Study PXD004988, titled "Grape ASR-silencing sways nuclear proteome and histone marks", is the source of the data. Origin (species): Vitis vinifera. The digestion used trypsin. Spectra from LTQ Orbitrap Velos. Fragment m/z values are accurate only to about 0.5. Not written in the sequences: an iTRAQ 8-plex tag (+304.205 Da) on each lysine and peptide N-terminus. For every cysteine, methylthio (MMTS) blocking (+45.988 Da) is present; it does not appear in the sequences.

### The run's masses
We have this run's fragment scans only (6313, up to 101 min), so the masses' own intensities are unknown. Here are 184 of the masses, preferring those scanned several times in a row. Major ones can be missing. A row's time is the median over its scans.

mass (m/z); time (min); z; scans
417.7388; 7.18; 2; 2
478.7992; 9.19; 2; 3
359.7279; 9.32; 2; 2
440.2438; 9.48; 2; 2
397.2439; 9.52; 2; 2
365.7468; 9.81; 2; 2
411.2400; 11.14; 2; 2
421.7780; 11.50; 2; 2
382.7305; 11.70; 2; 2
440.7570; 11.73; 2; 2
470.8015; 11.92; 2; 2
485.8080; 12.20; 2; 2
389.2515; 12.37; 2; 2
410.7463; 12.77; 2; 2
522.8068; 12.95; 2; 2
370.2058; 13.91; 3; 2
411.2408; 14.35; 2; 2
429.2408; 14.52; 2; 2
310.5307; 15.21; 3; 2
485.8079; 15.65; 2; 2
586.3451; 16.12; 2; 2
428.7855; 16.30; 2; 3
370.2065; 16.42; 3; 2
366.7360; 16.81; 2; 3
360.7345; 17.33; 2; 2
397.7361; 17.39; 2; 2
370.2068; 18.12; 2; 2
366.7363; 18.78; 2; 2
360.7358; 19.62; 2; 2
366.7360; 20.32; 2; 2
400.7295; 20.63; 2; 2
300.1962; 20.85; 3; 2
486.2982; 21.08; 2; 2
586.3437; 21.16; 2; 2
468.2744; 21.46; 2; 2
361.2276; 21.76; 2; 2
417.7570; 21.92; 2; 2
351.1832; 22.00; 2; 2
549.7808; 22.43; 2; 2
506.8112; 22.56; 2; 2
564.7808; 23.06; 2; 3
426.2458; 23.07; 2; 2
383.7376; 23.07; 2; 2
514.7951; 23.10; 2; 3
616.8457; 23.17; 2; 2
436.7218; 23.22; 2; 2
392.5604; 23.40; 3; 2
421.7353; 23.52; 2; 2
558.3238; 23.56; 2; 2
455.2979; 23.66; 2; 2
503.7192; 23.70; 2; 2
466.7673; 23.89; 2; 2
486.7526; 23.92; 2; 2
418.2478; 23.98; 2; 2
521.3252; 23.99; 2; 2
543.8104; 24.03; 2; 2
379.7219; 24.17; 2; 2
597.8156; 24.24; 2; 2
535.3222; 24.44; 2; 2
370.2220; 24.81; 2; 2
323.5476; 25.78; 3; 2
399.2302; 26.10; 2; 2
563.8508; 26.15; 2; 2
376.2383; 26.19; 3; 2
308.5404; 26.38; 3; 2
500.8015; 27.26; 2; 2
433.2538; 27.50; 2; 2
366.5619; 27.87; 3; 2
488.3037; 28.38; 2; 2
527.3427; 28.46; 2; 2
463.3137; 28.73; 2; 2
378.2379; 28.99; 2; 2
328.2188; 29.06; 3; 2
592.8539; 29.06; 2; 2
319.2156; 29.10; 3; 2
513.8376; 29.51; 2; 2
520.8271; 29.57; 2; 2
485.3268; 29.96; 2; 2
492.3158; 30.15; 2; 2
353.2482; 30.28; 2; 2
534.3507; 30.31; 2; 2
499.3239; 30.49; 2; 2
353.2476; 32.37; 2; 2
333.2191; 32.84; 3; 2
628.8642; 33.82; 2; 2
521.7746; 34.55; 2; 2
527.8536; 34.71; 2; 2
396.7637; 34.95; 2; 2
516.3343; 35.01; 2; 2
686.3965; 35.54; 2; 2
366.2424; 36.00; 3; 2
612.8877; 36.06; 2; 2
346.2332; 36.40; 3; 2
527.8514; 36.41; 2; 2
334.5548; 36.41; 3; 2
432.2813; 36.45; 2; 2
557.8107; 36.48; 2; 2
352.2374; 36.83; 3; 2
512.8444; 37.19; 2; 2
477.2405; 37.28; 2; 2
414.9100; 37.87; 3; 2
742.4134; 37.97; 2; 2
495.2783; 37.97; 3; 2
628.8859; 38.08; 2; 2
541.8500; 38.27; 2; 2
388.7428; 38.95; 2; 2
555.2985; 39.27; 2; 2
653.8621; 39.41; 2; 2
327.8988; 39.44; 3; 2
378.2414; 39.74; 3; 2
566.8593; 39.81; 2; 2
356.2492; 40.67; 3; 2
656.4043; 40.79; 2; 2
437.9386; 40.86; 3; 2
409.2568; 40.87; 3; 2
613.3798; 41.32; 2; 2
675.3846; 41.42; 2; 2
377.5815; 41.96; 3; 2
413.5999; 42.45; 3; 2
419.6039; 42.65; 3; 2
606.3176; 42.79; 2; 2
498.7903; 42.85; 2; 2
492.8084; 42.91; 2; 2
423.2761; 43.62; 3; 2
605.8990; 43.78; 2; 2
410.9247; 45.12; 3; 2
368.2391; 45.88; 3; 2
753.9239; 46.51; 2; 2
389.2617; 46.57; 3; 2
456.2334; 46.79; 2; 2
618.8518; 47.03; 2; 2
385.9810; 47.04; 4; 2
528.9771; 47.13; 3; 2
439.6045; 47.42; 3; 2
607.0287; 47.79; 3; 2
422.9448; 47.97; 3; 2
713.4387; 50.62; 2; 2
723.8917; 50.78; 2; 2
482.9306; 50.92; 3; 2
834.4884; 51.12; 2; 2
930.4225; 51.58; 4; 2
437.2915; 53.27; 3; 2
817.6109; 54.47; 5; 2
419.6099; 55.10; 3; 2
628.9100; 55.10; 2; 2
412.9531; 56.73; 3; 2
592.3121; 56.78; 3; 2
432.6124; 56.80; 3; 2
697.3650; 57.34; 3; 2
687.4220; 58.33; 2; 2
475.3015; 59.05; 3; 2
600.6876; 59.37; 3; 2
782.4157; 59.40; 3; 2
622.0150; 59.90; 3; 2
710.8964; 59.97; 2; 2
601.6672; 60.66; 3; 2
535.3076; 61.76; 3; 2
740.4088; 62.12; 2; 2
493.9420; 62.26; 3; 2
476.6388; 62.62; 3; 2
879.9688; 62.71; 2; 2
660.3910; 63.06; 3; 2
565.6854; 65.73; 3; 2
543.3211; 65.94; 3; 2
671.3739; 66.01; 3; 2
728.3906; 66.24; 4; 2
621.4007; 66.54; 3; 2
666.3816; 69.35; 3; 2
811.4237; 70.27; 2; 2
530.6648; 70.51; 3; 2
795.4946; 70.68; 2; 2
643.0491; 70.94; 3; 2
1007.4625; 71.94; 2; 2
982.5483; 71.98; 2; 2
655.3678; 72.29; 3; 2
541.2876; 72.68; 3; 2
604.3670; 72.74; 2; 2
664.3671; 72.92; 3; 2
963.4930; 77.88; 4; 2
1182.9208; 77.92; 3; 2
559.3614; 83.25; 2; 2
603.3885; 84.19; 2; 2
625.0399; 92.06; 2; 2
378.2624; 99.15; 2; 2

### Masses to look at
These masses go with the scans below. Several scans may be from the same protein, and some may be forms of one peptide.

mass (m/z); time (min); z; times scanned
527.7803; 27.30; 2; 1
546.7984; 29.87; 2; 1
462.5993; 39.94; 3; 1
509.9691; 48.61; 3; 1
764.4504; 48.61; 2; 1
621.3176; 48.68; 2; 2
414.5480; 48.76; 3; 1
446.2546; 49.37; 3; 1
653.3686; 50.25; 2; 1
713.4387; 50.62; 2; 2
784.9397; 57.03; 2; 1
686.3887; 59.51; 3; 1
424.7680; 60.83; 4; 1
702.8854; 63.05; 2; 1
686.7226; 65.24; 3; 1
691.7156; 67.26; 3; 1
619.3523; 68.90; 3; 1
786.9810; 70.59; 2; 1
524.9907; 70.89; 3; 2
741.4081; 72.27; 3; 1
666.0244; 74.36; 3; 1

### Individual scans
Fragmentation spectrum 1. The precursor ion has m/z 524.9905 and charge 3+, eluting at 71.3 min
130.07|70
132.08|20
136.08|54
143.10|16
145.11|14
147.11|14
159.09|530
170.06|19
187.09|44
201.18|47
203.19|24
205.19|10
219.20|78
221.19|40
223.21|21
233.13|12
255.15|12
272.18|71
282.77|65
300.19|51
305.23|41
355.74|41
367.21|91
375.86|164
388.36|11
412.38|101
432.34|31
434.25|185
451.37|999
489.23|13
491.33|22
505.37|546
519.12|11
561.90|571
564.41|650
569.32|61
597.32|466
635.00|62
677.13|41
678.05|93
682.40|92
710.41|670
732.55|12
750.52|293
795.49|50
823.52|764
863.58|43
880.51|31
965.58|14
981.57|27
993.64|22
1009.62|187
Candidate: EYLLWLK
ID confidence: very strong
Source protein: Mitochondrial glycoprotein (VitviT2T_019306, A0ABY9D0Y0)
Assignments: 136.08 imm(Y) | 159.09 imm(W) | 282.77 y2²⁺ | 375.86 y3²⁺ | 412.38 b4²⁺ | 432.34 y4²⁺ | 434.25 b1 | 451.37 y1 | 505.37 b5²⁺ | 561.90 b6²⁺ | 564.41 y2 | 569.32 a2 | 597.32 b2 | 682.40 a3 | 710.41 b3 | 750.52 y3 | 823.52 b4 | 863.58 y4 | 1009.62 b5

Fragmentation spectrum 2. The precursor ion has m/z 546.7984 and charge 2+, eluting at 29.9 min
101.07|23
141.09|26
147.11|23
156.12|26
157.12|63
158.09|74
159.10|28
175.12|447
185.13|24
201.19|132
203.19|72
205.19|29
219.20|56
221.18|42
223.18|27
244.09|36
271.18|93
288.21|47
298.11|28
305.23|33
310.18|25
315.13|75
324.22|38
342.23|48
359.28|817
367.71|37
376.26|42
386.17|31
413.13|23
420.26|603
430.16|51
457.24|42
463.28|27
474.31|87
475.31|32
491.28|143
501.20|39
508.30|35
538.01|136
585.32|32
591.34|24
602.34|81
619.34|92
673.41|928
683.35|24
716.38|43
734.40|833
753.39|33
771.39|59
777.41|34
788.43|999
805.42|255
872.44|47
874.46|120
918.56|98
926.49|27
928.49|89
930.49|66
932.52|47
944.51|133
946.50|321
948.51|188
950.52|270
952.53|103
Candidate: DAQDAIR
ID confidence: very strong
Source protein: Uncharacterized protein (VitviT2T_005022, A0ABY9BTB2)
Assignments: 157.12 y1-H2O | 158.09 y1-NH3 | 175.12 y1 | 271.18 y2-NH3 | 288.21 y2 | 342.23 y3-NH3 | 359.28 y3 | 420.26 b1 | 457.24 y4-NH3 | 463.28 a2 | 474.31 y4 | 475.31 y4+i | 491.28 b2 | 538.01 p-H2O²⁺ | 585.32 y5-NH3 | 591.34 a3 | 602.34 y5 or b3-NH3 | 619.34 b3 | 673.41 y6 | 716.38 b4-H2O | 734.40 b4 | 777.41 a5 | 788.43 b5-NH3 | 805.42 b5 | 918.56 b6

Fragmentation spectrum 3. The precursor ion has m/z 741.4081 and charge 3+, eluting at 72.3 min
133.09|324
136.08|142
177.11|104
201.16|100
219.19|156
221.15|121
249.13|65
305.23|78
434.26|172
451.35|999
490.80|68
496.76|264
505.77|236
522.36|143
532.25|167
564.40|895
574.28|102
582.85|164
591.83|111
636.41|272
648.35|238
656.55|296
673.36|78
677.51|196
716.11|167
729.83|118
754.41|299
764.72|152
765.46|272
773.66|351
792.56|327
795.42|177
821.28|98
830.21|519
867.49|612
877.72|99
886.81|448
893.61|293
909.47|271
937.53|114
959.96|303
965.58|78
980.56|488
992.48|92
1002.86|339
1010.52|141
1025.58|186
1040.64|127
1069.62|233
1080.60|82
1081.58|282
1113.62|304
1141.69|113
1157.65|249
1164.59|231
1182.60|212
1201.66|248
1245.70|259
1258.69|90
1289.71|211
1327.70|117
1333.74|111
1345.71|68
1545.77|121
Candidate: EVDFNTATFTDILK
ID confidence: very strong
Source protein: DEK-C domain-containing protein (VitviT2T_029995, A0ABY9DZV2)
Assignments: 434.26 b1 | 451.35 y1 | 505.77 b6²⁺ | 532.25 b7-H2O²⁺ | 564.40 y2 | 582.85 b8-H2O²⁺ | 591.83 b8²⁺ | 648.35 b3 | 656.55 b9-H2O²⁺ | 677.51 y3 | 716.11 b10²⁺ | 773.66 b11²⁺ | 792.56 y4 | 795.42 b4 | 830.21 b12²⁺ | 877.72 b13-H2O²⁺ | 886.81 b13²⁺ | 893.61 y5 | 909.47 b5 | 992.48 b6-H2O | 1010.52 b6 | 1040.64 y6 | 1081.58 b7 | 1141.69 y7 | 1164.59 b8-H2O | 1182.60 b8 | 1545.77 b11

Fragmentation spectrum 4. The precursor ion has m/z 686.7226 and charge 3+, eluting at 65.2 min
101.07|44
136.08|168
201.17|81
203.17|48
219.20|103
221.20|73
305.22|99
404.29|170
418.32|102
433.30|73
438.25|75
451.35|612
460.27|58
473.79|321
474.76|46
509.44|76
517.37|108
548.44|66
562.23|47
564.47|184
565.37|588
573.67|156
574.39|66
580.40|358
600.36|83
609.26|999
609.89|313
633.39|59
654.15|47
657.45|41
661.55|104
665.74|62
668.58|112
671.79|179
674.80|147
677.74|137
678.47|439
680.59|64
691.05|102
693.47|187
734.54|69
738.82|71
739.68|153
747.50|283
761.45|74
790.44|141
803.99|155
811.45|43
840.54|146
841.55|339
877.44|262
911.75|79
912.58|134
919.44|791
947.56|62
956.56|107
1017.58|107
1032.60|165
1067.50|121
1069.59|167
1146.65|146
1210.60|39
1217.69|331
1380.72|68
Candidate: VLGTDELNAYLNK
ID confidence: very strong
Source protein: Retrovirus-related Pol polyprotein from transposon RE2 (RE2_602, A0A438ITM1)
Assignments: 136.08 imm(Y) | 404.29 b1 | 433.30 y1-H2O | 451.35 y1 | 460.27 b6²⁺ | 517.37 b2 | 548.44 y2-NH3 | 565.37 y2 | 573.67 b8²⁺ | 574.39 b3 | 600.36 b9-H2O²⁺ | 609.26 b9²⁺ | 657.45 b4-H2O | 678.47 y3 | 691.05 b10²⁺ | 747.50 b11²⁺ | 790.44 b5 | 841.55 y4 | 912.58 y5 | 919.44 b6 | 1032.60 b7 | 1146.65 b8 | 1217.69 b9 | 1380.72 b10

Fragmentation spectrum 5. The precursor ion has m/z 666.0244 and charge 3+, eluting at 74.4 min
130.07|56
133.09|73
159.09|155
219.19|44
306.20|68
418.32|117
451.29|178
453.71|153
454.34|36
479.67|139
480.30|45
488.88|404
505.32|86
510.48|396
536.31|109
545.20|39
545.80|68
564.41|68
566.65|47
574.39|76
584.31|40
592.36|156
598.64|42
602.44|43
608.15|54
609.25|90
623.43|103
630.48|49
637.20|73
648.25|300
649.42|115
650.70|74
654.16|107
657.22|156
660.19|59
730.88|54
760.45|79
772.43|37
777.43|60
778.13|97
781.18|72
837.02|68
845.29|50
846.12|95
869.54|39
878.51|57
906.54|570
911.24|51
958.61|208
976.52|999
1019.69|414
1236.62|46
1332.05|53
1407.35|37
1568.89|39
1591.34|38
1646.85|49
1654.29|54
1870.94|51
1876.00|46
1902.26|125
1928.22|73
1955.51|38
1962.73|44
Candidate: LSSWQIPTELTEMR selected as M+1
ID confidence: very strong
Source protein: Pre-mRNA-processing protein 40C (VitviT2T_001274, A0ABY9BGH9)
Assignments: 159.09 imm(W) | 306.20 y2 | 418.32 b1 | 453.71 b5²⁺ | 479.67 y8-H2O²⁺ | 488.88 y8²⁺ | 505.32 b2 | 510.48 b6²⁺ | 536.31 y4 | 545.20 y9²⁺ | 564.41 a3 | 574.39 b3-H2O | 592.36 b3 | 609.25 y10²⁺ or b8²⁺ | 878.51 a5 | 906.54 b5 | 911.24 b13²⁺ | 976.52 y8 | 1019.69 b6

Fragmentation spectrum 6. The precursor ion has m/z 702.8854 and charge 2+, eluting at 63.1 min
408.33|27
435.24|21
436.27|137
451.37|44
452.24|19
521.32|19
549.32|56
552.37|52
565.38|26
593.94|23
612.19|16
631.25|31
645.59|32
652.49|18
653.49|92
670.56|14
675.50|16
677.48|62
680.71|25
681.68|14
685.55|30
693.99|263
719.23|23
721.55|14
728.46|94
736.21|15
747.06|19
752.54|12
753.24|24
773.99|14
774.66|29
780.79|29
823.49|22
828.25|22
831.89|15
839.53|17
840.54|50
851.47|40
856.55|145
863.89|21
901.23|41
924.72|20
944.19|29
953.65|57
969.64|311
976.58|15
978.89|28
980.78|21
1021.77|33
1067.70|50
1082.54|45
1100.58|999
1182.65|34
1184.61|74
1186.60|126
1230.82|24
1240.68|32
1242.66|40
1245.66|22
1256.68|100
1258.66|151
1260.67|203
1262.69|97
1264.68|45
Candidate: MLQYINYR
ID confidence: very strong
Source protein: Small nuclear ribonucleoprotein-associated protein (VitviT2T_019894, A0ABY9D262)
Assignments: 408.33 a1 | 435.24 y3-NH3 | 436.27 b1 | 549.32 b2 | 565.38 y4 | 677.48 b3 | 693.99 p-H2O²⁺ | 728.46 y5 | 823.49 b4-NH3 | 840.54 b4 | 856.55 y6 | 953.65 b5 | 969.64 y7 | 1067.70 b6 | 1230.82 b7

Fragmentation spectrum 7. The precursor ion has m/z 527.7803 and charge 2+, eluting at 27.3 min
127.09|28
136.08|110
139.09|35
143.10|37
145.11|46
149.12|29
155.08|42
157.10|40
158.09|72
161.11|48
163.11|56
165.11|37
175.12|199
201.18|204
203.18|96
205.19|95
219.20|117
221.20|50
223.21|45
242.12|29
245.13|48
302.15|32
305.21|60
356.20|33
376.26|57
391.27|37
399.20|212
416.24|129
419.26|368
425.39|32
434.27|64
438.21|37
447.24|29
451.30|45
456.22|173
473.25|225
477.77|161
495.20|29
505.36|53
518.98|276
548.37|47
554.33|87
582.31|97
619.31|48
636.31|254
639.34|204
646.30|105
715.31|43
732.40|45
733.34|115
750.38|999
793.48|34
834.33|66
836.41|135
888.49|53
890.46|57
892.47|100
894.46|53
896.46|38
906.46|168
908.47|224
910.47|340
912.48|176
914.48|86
Candidate: NYGPGSR
ID confidence: strong
Source protein: 40S ribosomal protein S29 (VIT_11s0016g00840, D7TCD1)
Assignments: 136.08 imm(Y) | 157.10 y1-H2O | 158.09 y1-NH3 | 175.12 y1 | 245.13 y2-NH3 | 302.15 y3-NH3 | 391.27 a1 | 399.20 y4-NH3 | 416.24 y4 | 419.26 b1 | 456.22 y5-NH3 | 473.25 y5 | 518.98 p-H2O²⁺ | 554.33 a2 | 582.31 b2 | 619.31 y6-NH3 | 636.31 y6 | 639.34 b3 | 793.48 b5

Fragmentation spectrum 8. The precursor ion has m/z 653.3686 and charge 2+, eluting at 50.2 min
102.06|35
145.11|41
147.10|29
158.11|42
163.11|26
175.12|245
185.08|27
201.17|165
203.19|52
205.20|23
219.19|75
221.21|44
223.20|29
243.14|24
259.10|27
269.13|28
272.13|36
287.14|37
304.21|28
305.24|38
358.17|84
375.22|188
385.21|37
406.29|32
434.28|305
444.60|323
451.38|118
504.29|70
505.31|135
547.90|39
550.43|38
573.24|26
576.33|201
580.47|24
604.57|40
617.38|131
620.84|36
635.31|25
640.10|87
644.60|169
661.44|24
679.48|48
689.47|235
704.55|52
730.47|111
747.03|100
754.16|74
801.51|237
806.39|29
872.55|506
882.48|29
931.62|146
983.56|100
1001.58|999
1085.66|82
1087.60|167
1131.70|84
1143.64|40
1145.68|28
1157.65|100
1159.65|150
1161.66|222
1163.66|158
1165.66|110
Candidate: EAALLEAER
ID confidence: very strong
Source protein: Microtubule-associated protein 70-2 (MAP70.2_2, A0A438DGB7)
Assignments: 158.11 y1-NH3 | 175.12 y1 | 287.14 y2-NH3 | 304.21 y2 | 358.17 y3-NH3 | 375.22 y3 | 406.29 a1 | 434.28 b1 | 504.29 y4 | 505.31 b2 | 576.33 b3 | 617.38 y5 | 644.60 p-H2O²⁺ | 661.44 a4 | 689.47 b4 | 730.47 y6 | 801.51 y7 | 872.55 y8 | 931.62 b6 | 1131.70 b8

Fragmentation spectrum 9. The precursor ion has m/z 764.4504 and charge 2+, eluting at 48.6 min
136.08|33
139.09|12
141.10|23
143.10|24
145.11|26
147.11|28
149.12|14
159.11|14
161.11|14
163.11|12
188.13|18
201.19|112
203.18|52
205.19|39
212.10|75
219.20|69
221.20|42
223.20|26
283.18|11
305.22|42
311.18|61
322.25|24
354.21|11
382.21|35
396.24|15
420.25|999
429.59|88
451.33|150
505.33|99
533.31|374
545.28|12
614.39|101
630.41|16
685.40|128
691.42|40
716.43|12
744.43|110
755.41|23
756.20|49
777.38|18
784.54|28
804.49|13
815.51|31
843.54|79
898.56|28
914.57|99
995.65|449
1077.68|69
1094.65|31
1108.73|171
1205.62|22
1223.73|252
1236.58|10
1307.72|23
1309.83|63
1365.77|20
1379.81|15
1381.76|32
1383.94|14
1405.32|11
Candidate: DIPNVAYK
ID confidence: very strong
Source protein: DEK-C domain-containing protein (VitviT2T_029995, A0ABY9DZV2)
Assignments: 136.08 imm(Y) | 420.25 b1 | 451.33 y1 | 505.33 a2 | 533.31 b2 | 614.39 y2 | 630.41 b3 | 685.40 y3 | 744.43 b4 | 755.41 p-H2O²⁺ | 784.54 y4 | 815.51 a5 | 843.54 b5 | 898.56 y5 | 914.57 b6 | 995.65 y6 | 1077.68 b7 | 1108.73 y7

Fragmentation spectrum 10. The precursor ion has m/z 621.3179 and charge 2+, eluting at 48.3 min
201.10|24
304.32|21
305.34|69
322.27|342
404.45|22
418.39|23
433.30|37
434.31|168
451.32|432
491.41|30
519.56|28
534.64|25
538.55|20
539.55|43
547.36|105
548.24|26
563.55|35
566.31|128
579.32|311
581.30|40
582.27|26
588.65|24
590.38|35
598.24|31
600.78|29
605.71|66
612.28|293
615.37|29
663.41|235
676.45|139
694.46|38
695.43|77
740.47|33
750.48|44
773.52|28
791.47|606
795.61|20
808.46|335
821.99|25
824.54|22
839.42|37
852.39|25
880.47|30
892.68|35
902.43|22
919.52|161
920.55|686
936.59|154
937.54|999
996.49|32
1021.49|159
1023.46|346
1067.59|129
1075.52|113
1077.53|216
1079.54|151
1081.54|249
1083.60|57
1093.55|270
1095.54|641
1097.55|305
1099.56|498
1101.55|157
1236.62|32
Candidate: ELEDEFR
ID confidence: very strong
Source protein: Uncharacterized protein (VitviT2T_005022, A0ABY9BTB2)
Assignments: 304.32 y2-H2O | 322.27 y2 | 433.30 y3-H2O | 434.31 b1 | 451.32 y3 | 519.56 a2 | 547.36 b2 | 566.31 y4 | 612.28 p-H2O²⁺ | 676.45 b3 | 695.43 y5 | 773.52 b4-H2O | 791.47 b4 | 808.46 y6 | 902.43 b5-H2O | 920.55 b5 | 1067.59 b6

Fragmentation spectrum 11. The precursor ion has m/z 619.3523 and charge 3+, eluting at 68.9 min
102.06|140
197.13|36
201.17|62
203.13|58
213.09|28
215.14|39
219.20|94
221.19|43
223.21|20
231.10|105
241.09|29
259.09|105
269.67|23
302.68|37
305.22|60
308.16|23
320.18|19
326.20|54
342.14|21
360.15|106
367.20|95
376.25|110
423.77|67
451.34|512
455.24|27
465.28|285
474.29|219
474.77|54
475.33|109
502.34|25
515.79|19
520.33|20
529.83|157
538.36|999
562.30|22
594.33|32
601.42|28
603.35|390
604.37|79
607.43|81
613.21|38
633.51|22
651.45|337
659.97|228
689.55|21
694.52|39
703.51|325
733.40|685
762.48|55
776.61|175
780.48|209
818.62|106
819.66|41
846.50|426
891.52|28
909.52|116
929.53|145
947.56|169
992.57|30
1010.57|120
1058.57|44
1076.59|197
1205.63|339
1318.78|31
Candidate: AVEEITEELSK
ID confidence: very strong
Source protein: Microtubule-associated protein 70-2 (MAP70.2_2, A0A438DGB7)
Assignments: 269.67 y2²⁺ | 326.20 y3²⁺ | 367.20 b4²⁺ | 376.25 b1 | 423.77 b5²⁺ | 451.34 y1 | 455.24 y5²⁺ | 465.28 b6-H2O²⁺ | 474.29 b6²⁺ | 520.33 y2-H2O | 529.83 b7-H2O²⁺ | 538.36 y2 | 562.30 y7²⁺ | 594.33 b8-H2O²⁺ | 603.35 b8²⁺ | 633.51 y3-H2O | 651.45 y3 | 659.97 b9²⁺ | 694.52 b10-H2O²⁺ | 703.51 b10²⁺ | 733.40 b4 | 762.48 y4-H2O | 780.48 y4 | 846.50 b5 | 891.52 y5-H2O | 909.52 y5 | 929.53 b6-H2O | 947.56 b6 | 992.57 y6-H2O | 1010.57 y6 | 1058.57 b7-H2O | 1076.59 b7 | 1205.63 b8 | 1318.78 b9

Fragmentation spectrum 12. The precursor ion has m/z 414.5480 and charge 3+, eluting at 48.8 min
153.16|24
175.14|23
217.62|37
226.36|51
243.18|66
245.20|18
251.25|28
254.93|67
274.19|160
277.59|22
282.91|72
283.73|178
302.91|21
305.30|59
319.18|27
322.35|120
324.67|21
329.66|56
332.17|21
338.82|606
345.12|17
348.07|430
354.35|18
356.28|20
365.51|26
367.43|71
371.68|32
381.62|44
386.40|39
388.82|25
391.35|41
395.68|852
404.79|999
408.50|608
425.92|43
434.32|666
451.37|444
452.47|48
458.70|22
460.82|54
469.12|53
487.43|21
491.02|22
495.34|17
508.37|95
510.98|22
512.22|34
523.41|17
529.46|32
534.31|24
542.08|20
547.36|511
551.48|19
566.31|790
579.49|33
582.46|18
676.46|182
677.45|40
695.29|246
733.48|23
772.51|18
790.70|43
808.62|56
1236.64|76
The same neutral mass as scan 10, at another charge and at about the same time. Recurring here: scan 10's b1, b2, b3, y2, y3, y4, y5 and y6.
Candidate: ELEDEFR
ID confidence: very strong
Source protein: Uncharacterized protein (VitviT2T_005022, A0ABY9BTB2)
Assignments: 175.14 y1 | 226.36 y3²⁺ | 274.19 b2²⁺ | 283.73 y4²⁺ | 305.30 y2-NH3 | 322.35 y2 | 338.82 b3²⁺ | 348.07 y5²⁺ | 404.79 y6²⁺ | 408.50 p-H2O³⁺ | 434.32 b1 | 451.37 y3 | 452.47 y3+i | 460.82 b5²⁺ | 529.46 b2-H2O | 534.31 b6²⁺ | 547.36 b2 | 566.31 y4 | 676.46 b3 | 677.45 b3+i | 695.29 y5 | 808.62 y6

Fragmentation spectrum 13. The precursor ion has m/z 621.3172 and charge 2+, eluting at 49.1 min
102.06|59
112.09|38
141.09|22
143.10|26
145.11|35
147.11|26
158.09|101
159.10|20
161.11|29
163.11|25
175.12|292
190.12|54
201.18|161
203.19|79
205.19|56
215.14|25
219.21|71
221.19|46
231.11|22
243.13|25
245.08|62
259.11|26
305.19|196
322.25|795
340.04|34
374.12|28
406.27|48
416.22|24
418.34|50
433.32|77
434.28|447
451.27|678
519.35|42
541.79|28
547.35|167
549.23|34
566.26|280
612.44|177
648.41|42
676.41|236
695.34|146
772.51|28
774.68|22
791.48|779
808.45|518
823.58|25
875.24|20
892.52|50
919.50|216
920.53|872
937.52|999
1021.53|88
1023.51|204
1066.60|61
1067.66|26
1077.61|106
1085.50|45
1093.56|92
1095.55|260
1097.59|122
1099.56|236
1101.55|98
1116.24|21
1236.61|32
The same precursor as scan 10. Recurring here: scan 10's b3, b4, b5, y2, y3, y4, y5 and y6.
Candidate: ELEDEFR
ID confidence: very strong
Source protein: Uncharacterized protein (VitviT2T_005022, A0ABY9BTB2)
Assignments: 158.09 y1-NH3 | 175.12 y1 | 305.19 y2-NH3 | 322.25 y2 | 406.27 a1 | 433.32 y3-H2O | 434.28 b1 | 451.27 y3 | 519.35 a2 | 547.35 b2 | 549.23 y4-NH3 | 566.26 y4 | 612.44 p-H2O²⁺ | 648.41 a3 | 676.41 b3 | 695.34 y5 | 791.48 b4 | 808.45 y6 | 892.52 a5 | 920.53 b5

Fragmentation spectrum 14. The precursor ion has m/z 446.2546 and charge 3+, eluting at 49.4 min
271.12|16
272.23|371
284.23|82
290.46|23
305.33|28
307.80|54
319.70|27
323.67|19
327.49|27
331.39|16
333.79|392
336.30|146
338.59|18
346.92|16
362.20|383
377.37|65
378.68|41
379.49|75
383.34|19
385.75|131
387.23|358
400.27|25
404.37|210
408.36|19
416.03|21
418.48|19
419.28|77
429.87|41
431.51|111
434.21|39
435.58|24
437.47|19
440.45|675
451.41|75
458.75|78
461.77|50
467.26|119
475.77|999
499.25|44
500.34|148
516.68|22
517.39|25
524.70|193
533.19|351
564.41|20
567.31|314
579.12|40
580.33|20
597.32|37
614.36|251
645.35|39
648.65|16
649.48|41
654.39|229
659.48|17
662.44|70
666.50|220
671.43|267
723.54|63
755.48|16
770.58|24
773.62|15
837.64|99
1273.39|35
Candidate: VYVGNLDPR
ID confidence: very strong
Source protein: Uncharacterized protein (VitviT2T_005022, A0ABY9BTB2)
Assignments: 272.23 y2 | 284.23 b2²⁺ | 307.80 y5²⁺ | 333.79 b3²⁺ | 336.30 y6²⁺ | 362.20 b4²⁺ | 385.75 y7²⁺ | 387.23 y3 | 404.37 b1 | 419.28 b5²⁺ | 440.45 p-H2O³⁺ | 467.26 y8²⁺ | 475.77 b6²⁺ | 500.34 y4 | 524.70 b7-H2O²⁺ or b7-NH3²⁺ | 533.19 b7²⁺ | 567.31 b2 | 597.32 y5-NH3 | 614.36 y5 | 654.39 y6-NH3 | 666.50 b3 | 671.43 y6 | 723.54 b4 | 770.58 y7 | 837.64 b5

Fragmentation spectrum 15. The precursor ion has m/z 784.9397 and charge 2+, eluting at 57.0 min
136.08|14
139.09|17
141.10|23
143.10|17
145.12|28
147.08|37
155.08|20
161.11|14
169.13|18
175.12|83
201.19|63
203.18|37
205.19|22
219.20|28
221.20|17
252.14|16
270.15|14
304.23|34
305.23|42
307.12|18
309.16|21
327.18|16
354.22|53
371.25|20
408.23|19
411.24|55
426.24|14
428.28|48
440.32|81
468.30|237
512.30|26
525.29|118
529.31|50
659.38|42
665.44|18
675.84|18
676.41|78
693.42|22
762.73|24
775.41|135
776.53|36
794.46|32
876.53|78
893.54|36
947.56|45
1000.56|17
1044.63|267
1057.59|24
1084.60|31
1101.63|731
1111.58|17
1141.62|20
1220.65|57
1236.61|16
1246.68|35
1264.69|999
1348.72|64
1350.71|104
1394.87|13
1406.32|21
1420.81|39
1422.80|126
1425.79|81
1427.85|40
Candidate: YGPATVFTGPVR
ID confidence: very strong
Source protein: Uncharacterized protein (VitviT2T_014696, A0ABY9CMR7)
Assignments: 136.08 imm(Y) | 175.12 y1 | 354.22 y3-NH3 | 371.25 y3 | 411.24 y4-NH3 | 428.28 y4 | 440.32 a1 | 468.30 b1 | 512.30 y5-NH3 | 525.29 b2 | 529.31 y5 | 659.38 y6-NH3 | 676.41 y6 | 693.42 b4 | 775.41 y7 | 794.46 b5 | 876.53 y8 | 893.54 b6 | 947.56 y9 | 1044.63 y10 | 1084.60 y11-NH3 | 1101.63 y11 | 1141.62 b8 | 1394.87 b11

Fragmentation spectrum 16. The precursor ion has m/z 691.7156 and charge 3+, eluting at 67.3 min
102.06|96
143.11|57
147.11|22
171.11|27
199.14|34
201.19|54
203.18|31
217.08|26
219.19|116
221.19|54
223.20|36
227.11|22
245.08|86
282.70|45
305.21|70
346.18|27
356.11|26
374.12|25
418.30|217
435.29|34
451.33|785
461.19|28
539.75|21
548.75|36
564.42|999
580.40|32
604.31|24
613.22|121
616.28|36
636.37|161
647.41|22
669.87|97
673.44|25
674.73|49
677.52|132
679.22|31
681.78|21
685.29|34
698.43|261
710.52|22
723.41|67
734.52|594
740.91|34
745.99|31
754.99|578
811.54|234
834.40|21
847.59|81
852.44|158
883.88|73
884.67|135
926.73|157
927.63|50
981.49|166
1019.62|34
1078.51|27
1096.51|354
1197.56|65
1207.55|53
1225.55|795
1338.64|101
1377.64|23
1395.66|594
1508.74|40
Candidate: CEEVDVALEGIIK selected as M+1
ID confidence: moderate
Assignments: 282.70 y2²⁺ | 451.33 y1 | 539.75 b7-H2O²⁺ | 548.75 b7²⁺ | 564.42 y2 | 669.87 b9²⁺ | 677.52 y3 | 698.43 b10²⁺ | 734.52 y4 | 754.99 b11²⁺ | 811.54 b12²⁺ | 1078.51 b7-H2O | 1096.51 b7 | 1338.64 b9 | 1377.64 b10-H2O | 1395.66 b10 | 1508.74 b11

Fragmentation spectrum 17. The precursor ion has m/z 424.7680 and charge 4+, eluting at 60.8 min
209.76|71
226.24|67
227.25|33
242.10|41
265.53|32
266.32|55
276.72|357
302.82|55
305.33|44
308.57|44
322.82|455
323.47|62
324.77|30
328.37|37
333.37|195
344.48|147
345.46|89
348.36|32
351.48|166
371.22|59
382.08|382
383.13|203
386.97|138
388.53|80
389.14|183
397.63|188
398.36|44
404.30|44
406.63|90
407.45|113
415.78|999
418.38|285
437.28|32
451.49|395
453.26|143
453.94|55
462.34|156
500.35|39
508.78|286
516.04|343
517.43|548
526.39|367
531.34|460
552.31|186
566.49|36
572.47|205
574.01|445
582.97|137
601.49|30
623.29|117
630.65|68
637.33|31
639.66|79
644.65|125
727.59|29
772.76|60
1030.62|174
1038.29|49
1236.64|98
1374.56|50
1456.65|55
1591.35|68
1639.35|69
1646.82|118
Candidate: LIIQEELTK selected as M+1
ID confidence: very strong
Source protein: DEK-C domain-containing protein (VitviT2T_029995, A0ABY9DZV2)
Assignments: 226.24 y1²⁺ | 276.72 y2²⁺ | 322.82 b3²⁺ | 333.37 y3²⁺ | 386.97 b4²⁺ | 397.63 y4²⁺ | 418.38 b1 | 451.49 b5²⁺ or y1 | 453.26 y5-H2O²⁺ | 462.34 y5²⁺ | 516.04 b6²⁺ | 517.43 y6-H2O²⁺ | 526.39 y6²⁺ | 531.34 b2 | 552.31 y2 | 572.47 b7²⁺ | 574.01 y7-H2O²⁺ | 582.97 y7²⁺ | 623.29 b8²⁺ | 639.66 y8²⁺ | 644.65 b3 | 772.76 b4 | 1030.62 b6

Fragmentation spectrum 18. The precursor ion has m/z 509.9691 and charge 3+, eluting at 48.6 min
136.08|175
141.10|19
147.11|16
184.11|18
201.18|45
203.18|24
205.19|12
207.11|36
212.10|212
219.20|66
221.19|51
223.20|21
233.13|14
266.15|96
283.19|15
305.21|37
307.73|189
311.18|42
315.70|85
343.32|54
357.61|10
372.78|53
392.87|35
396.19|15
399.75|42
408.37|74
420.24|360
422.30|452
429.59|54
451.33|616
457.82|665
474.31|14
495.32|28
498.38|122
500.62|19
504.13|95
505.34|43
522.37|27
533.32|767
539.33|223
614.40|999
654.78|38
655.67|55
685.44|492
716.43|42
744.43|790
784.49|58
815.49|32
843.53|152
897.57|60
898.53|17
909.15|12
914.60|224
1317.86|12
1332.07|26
Same neutral mass as scan 9, at another charge and at about the same time. The peaks in common include scan 9's b4, b5, b6, y1, y2, y3, y4 and y5.
Candidate: DIPNVAYK
ID confidence: very strong
Source protein: DEK-C domain-containing protein (VitviT2T_029995, A0ABY9DZV2)
Assignments: 136.08 imm(Y) | 307.73 y2²⁺ | 315.70 b3²⁺ | 343.32 y3²⁺ | 372.78 b4²⁺ | 392.87 y4²⁺ | 420.24 b1 | 422.30 b5²⁺ | 451.33 y1 | 457.82 b6²⁺ | 498.38 y6²⁺ | 504.13 p-H2O³⁺ | 533.32 b2 | 539.33 b7²⁺ | 614.40 y2 | 685.44 y3 | 744.43 b4 | 784.49 y4 | 843.53 b5 | 897.57 b6-NH3 | 898.53 y5 | 914.60 b6

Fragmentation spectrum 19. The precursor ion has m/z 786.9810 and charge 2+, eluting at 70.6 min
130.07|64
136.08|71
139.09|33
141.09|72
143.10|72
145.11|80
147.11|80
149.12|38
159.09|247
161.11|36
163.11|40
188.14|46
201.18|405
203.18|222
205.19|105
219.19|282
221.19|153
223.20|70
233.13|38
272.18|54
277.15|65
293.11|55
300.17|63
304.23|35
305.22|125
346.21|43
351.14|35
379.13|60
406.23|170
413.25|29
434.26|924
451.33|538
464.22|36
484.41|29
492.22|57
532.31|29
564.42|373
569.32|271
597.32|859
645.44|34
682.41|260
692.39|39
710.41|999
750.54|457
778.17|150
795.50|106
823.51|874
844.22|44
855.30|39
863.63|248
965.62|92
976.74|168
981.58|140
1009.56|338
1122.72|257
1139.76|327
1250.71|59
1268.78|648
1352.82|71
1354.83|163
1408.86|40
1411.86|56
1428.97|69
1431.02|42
The same neutral mass as scan 1, at another charge. Recurring here: that scan's b2, b3, b4, b5, y1, y2, y3 and y4.
Candidate: EYLLWLK
ID confidence: very strong
Source protein: Mitochondrial glycoprotein (VitviT2T_019306, A0ABY9D0Y0)
Assignments: 136.08 imm(Y) | 159.09 imm(W) | 406.23 a1 | 434.26 b1 | 451.33 y1 | 564.42 y2 | 569.32 a2 | 597.32 b2 | 682.41 a3 | 692.39 b3-H2O | 710.41 b3 | 750.54 y3 | 778.17 p-H2O²⁺ | 795.50 a4 | 823.51 b4 | 863.63 y4 | 976.74 y5 | 981.58 a5 | 1009.56 b5 | 1122.72 b6 or y6-NH3 | 1139.76 y6

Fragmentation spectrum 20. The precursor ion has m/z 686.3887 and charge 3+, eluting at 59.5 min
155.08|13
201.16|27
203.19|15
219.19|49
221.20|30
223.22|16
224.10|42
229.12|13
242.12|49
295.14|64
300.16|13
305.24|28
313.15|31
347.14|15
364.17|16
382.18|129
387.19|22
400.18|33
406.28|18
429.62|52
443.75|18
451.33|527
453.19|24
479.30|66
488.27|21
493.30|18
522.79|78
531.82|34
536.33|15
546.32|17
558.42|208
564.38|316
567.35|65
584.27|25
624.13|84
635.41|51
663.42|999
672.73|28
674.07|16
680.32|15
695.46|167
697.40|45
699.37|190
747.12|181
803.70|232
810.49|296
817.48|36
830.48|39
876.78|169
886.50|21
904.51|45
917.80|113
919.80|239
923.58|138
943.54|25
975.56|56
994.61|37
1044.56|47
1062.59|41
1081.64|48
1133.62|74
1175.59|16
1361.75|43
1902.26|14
Candidate: TSAVPGSASALDMIK selected as M+1
ID confidence: very strong
Source protein: Pre-mRNA-processing protein 40C (VitviT2T_001274, A0ABY9BGH9)
Assignments: 406.28 b1 | 451.33 y1 | 479.30 b8-H2O²⁺ | 488.27 b8²⁺ | 493.30 b2 | 522.79 b9-H2O²⁺ | 531.82 b9²⁺ | 536.33 a3 | 558.42 b10-H2O²⁺ | 564.38 y2 or b3 | 567.35 b10²⁺ | 624.13 b11²⁺ | 635.41 a4 | 663.42 b4 | 695.46 y3 | 697.40 y11²⁺ | 747.12 y12²⁺ or b13²⁺ | 803.70 b14²⁺ | 810.49 y4 | 817.48 b6 | 886.50 b7-H2O | 904.51 b7 | 923.58 y5 | 975.56 b8 | 994.61 y6 | 1044.56 b9-H2O | 1062.59 b9 | 1081.64 y7 | 1133.62 b10 | 1361.75 b12

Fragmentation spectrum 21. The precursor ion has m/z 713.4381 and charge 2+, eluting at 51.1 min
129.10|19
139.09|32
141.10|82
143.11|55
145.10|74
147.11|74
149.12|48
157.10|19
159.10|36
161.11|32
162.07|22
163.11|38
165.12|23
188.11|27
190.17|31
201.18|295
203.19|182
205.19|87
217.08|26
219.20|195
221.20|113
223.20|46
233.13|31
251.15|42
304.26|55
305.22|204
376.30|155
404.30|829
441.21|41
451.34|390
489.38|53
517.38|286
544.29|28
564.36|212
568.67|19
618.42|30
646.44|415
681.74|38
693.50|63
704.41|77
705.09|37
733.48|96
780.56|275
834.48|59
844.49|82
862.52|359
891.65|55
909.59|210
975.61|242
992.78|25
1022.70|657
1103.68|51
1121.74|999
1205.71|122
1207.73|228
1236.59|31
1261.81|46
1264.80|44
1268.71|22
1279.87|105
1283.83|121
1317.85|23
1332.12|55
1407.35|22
Candidate: VLESEIK
ID confidence: strong
Source protein: Mitochondrial glycoprotein (VitviT2T_019306, A0ABY9D0Y0)
Assignments: 376.30 a1 | 404.30 b1 | 451.34 y1 | 489.38 a2 | 517.38 b2 | 564.36 y2 | 618.42 a3 | 646.44 b3 | 693.50 y3 | 704.41 p-H2O²⁺ | 733.48 b4 | 780.56 y4 | 834.48 a5 | 844.49 b5-H2O | 862.52 b5 | 891.65 y5-H2O | 909.59 y5 | 975.61 b6 | 1022.70 y6

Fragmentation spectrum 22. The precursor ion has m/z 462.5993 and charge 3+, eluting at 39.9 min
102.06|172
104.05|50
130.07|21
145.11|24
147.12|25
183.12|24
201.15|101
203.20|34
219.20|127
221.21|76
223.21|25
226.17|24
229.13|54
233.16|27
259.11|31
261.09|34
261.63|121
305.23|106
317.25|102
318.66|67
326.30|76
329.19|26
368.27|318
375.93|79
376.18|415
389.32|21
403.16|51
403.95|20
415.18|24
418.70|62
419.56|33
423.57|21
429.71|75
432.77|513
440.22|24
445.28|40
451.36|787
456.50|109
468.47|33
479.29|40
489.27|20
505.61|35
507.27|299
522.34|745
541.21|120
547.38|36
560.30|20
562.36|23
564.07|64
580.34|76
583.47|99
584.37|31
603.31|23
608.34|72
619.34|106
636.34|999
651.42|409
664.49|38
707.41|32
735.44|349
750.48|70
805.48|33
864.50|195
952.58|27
Candidate: AMEVEAK
ID confidence: very strong
Source protein: Microtubule-associated protein 70-2 (MAP70.2_2, A0A438DGB7)
Assignments: 104.05 imm(M) | 226.17 y1²⁺ | 261.63 y2²⁺ | 368.27 b4²⁺ | 375.93 y4²⁺ | 432.77 b5²⁺ | 440.22 y5²⁺ | 451.36 y1 | 479.29 a2 | 489.27 b2-H2O | 507.27 b2 | 522.34 y2 | 608.34 a3 | 619.34 b3-NH3 | 636.34 b3 | 651.42 y3 | 735.44 b4 | 750.48 y4 | 864.50 b5

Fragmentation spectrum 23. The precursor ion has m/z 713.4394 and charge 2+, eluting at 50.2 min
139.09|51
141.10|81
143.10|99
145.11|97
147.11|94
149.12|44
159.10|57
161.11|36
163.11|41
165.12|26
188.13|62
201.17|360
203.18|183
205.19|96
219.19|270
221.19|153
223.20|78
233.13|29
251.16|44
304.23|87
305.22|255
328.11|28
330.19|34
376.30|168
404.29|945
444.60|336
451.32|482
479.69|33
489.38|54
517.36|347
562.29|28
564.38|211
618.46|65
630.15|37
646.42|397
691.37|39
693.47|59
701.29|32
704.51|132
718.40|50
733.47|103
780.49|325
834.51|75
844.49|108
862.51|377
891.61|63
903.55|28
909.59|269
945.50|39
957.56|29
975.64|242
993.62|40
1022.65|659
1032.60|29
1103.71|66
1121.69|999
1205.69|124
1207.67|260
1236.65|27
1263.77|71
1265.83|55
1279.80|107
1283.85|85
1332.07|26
Same precursor as scan 21. Recurring here: that scan's b5, b6, y1, y2, y3, y4, y5 and y6.
Candidate: VLESEIK
ID confidence: strong
Source protein: Mitochondrial glycoprotein (VitviT2T_019306, A0ABY9D0Y0)
Assignments: 376.30 a1 | 404.29 b1 | 451.32 y1 | 489.38 a2 | 517.36 b2 | 564.38 y2 | 618.46 a3 | 646.42 b3 | 693.47 y3 | 704.51 p-H2O²⁺ | 733.47 b4 | 780.49 y4 | 834.51 a5 | 844.49 b5-H2O | 862.51 b5 | 891.61 y5-H2O | 909.59 y5 | 957.56 b6-H2O | 975.64 b6 | 1022.65 y6

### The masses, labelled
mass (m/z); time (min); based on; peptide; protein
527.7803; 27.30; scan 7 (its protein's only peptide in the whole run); NYGPGSR; 40S ribosomal protein S29 (D7TCD1) (rests on one peptide)
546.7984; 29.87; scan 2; DAQDAIR; Uncharacterized protein (A0ABY9BTB2)
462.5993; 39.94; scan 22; AMEVEAK; Microtubule-associated protein 70-2 (A0A438DGB7)
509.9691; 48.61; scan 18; DIPNVAYK; DEK-C domain-containing protein (A0ABY9DZV2)
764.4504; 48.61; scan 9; DIPNVAYK; DEK-C domain-containing protein (A0ABY9DZV2)
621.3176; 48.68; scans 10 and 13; ELEDEFR; Uncharacterized protein (A0ABY9BTB2)
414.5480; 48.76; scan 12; ELEDEFR; Uncharacterized protein (A0ABY9BTB2)
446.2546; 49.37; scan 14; VYVGNLDPR; Uncharacterized protein (A0ABY9BTB2)
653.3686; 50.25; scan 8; EAALLEAER; Microtubule-associated protein 70-2 (A0A438DGB7)
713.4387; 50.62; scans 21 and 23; VLESEIK; Mitochondrial glycoprotein (A0ABY9D0Y0)
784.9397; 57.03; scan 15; YGPATVFTGPVR; Uncharacterized protein (A0ABY9CMR7)
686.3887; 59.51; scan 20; TSAVPGSASALDMIK selected as M+1; Pre-mRNA-processing protein 40C (A0ABY9BGH9)
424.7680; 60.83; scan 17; LIIQEELTK selected as M+1; DEK-C domain-containing protein (A0ABY9DZV2)
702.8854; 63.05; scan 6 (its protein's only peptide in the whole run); MLQYINYR; Small nuclear ribonucleoprotein-associated protein (A0ABY9D262) (rests on one peptide)
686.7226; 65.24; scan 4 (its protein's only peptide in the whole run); VLGTDELNAYLNK; Retrovirus-related Pol polyprotein from transposon RE2 (A0A438ITM1) (rests on one peptide)
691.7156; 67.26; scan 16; CEEVDVALEGIIK selected as M+1 (uncertain); -
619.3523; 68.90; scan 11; AVEEITEELSK; Microtubule-associated protein 70-2 (A0A438DGB7)
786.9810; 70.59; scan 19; EYLLWLK; Mitochondrial glycoprotein (A0ABY9D0Y0)
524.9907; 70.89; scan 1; EYLLWLK; Mitochondrial glycoprotein (A0ABY9D0Y0)
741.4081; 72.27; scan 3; EVDFNTATFTDILK; DEK-C domain-containing protein (A0ABY9DZV2)
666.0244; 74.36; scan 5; LSSWQIPTELTEMR selected as M+1; Pre-mRNA-processing protein 40C (A0ABY9BGH9)

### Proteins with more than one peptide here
- Scans 1, 19, 21 and 23: 2 peptides of Mitochondrial glycoprotein (VitviT2T_019306, A0ABY9D0Y0). These scans cover residues 72-78 and 239-245 of its 253 residues.
- Scans 2, 10, 12, 13 and 14: 3 peptides of Uncharacterized protein (VitviT2T_005022, A0ABY9BTB2). These scans cover residues 159-167, 172-178 and 205-211 of its 336 residues.
- Scans 3, 9, 17 and 18: 3 peptides of DEK-C domain-containing protein (VitviT2T_029995, A0ABY9DZV2). These scans cover residues 203-210, 531-544 and 563-571 of its 599 residues.
- Scans 5 and 20: 2 peptides of Pre-mRNA-processing protein 40C (VitviT2T_001274, A0ABY9BGH9). These scans cover residues 496-509 and 557-571 of its 1046 residues.
- Scans 8, 11 and 22: 3 peptides of Microtubule-associated protein 70-2 (MAP70.2_2, A0A438DGB7). These scans cover residues 118-128, 219-227 and 576-582 of its 640 residues.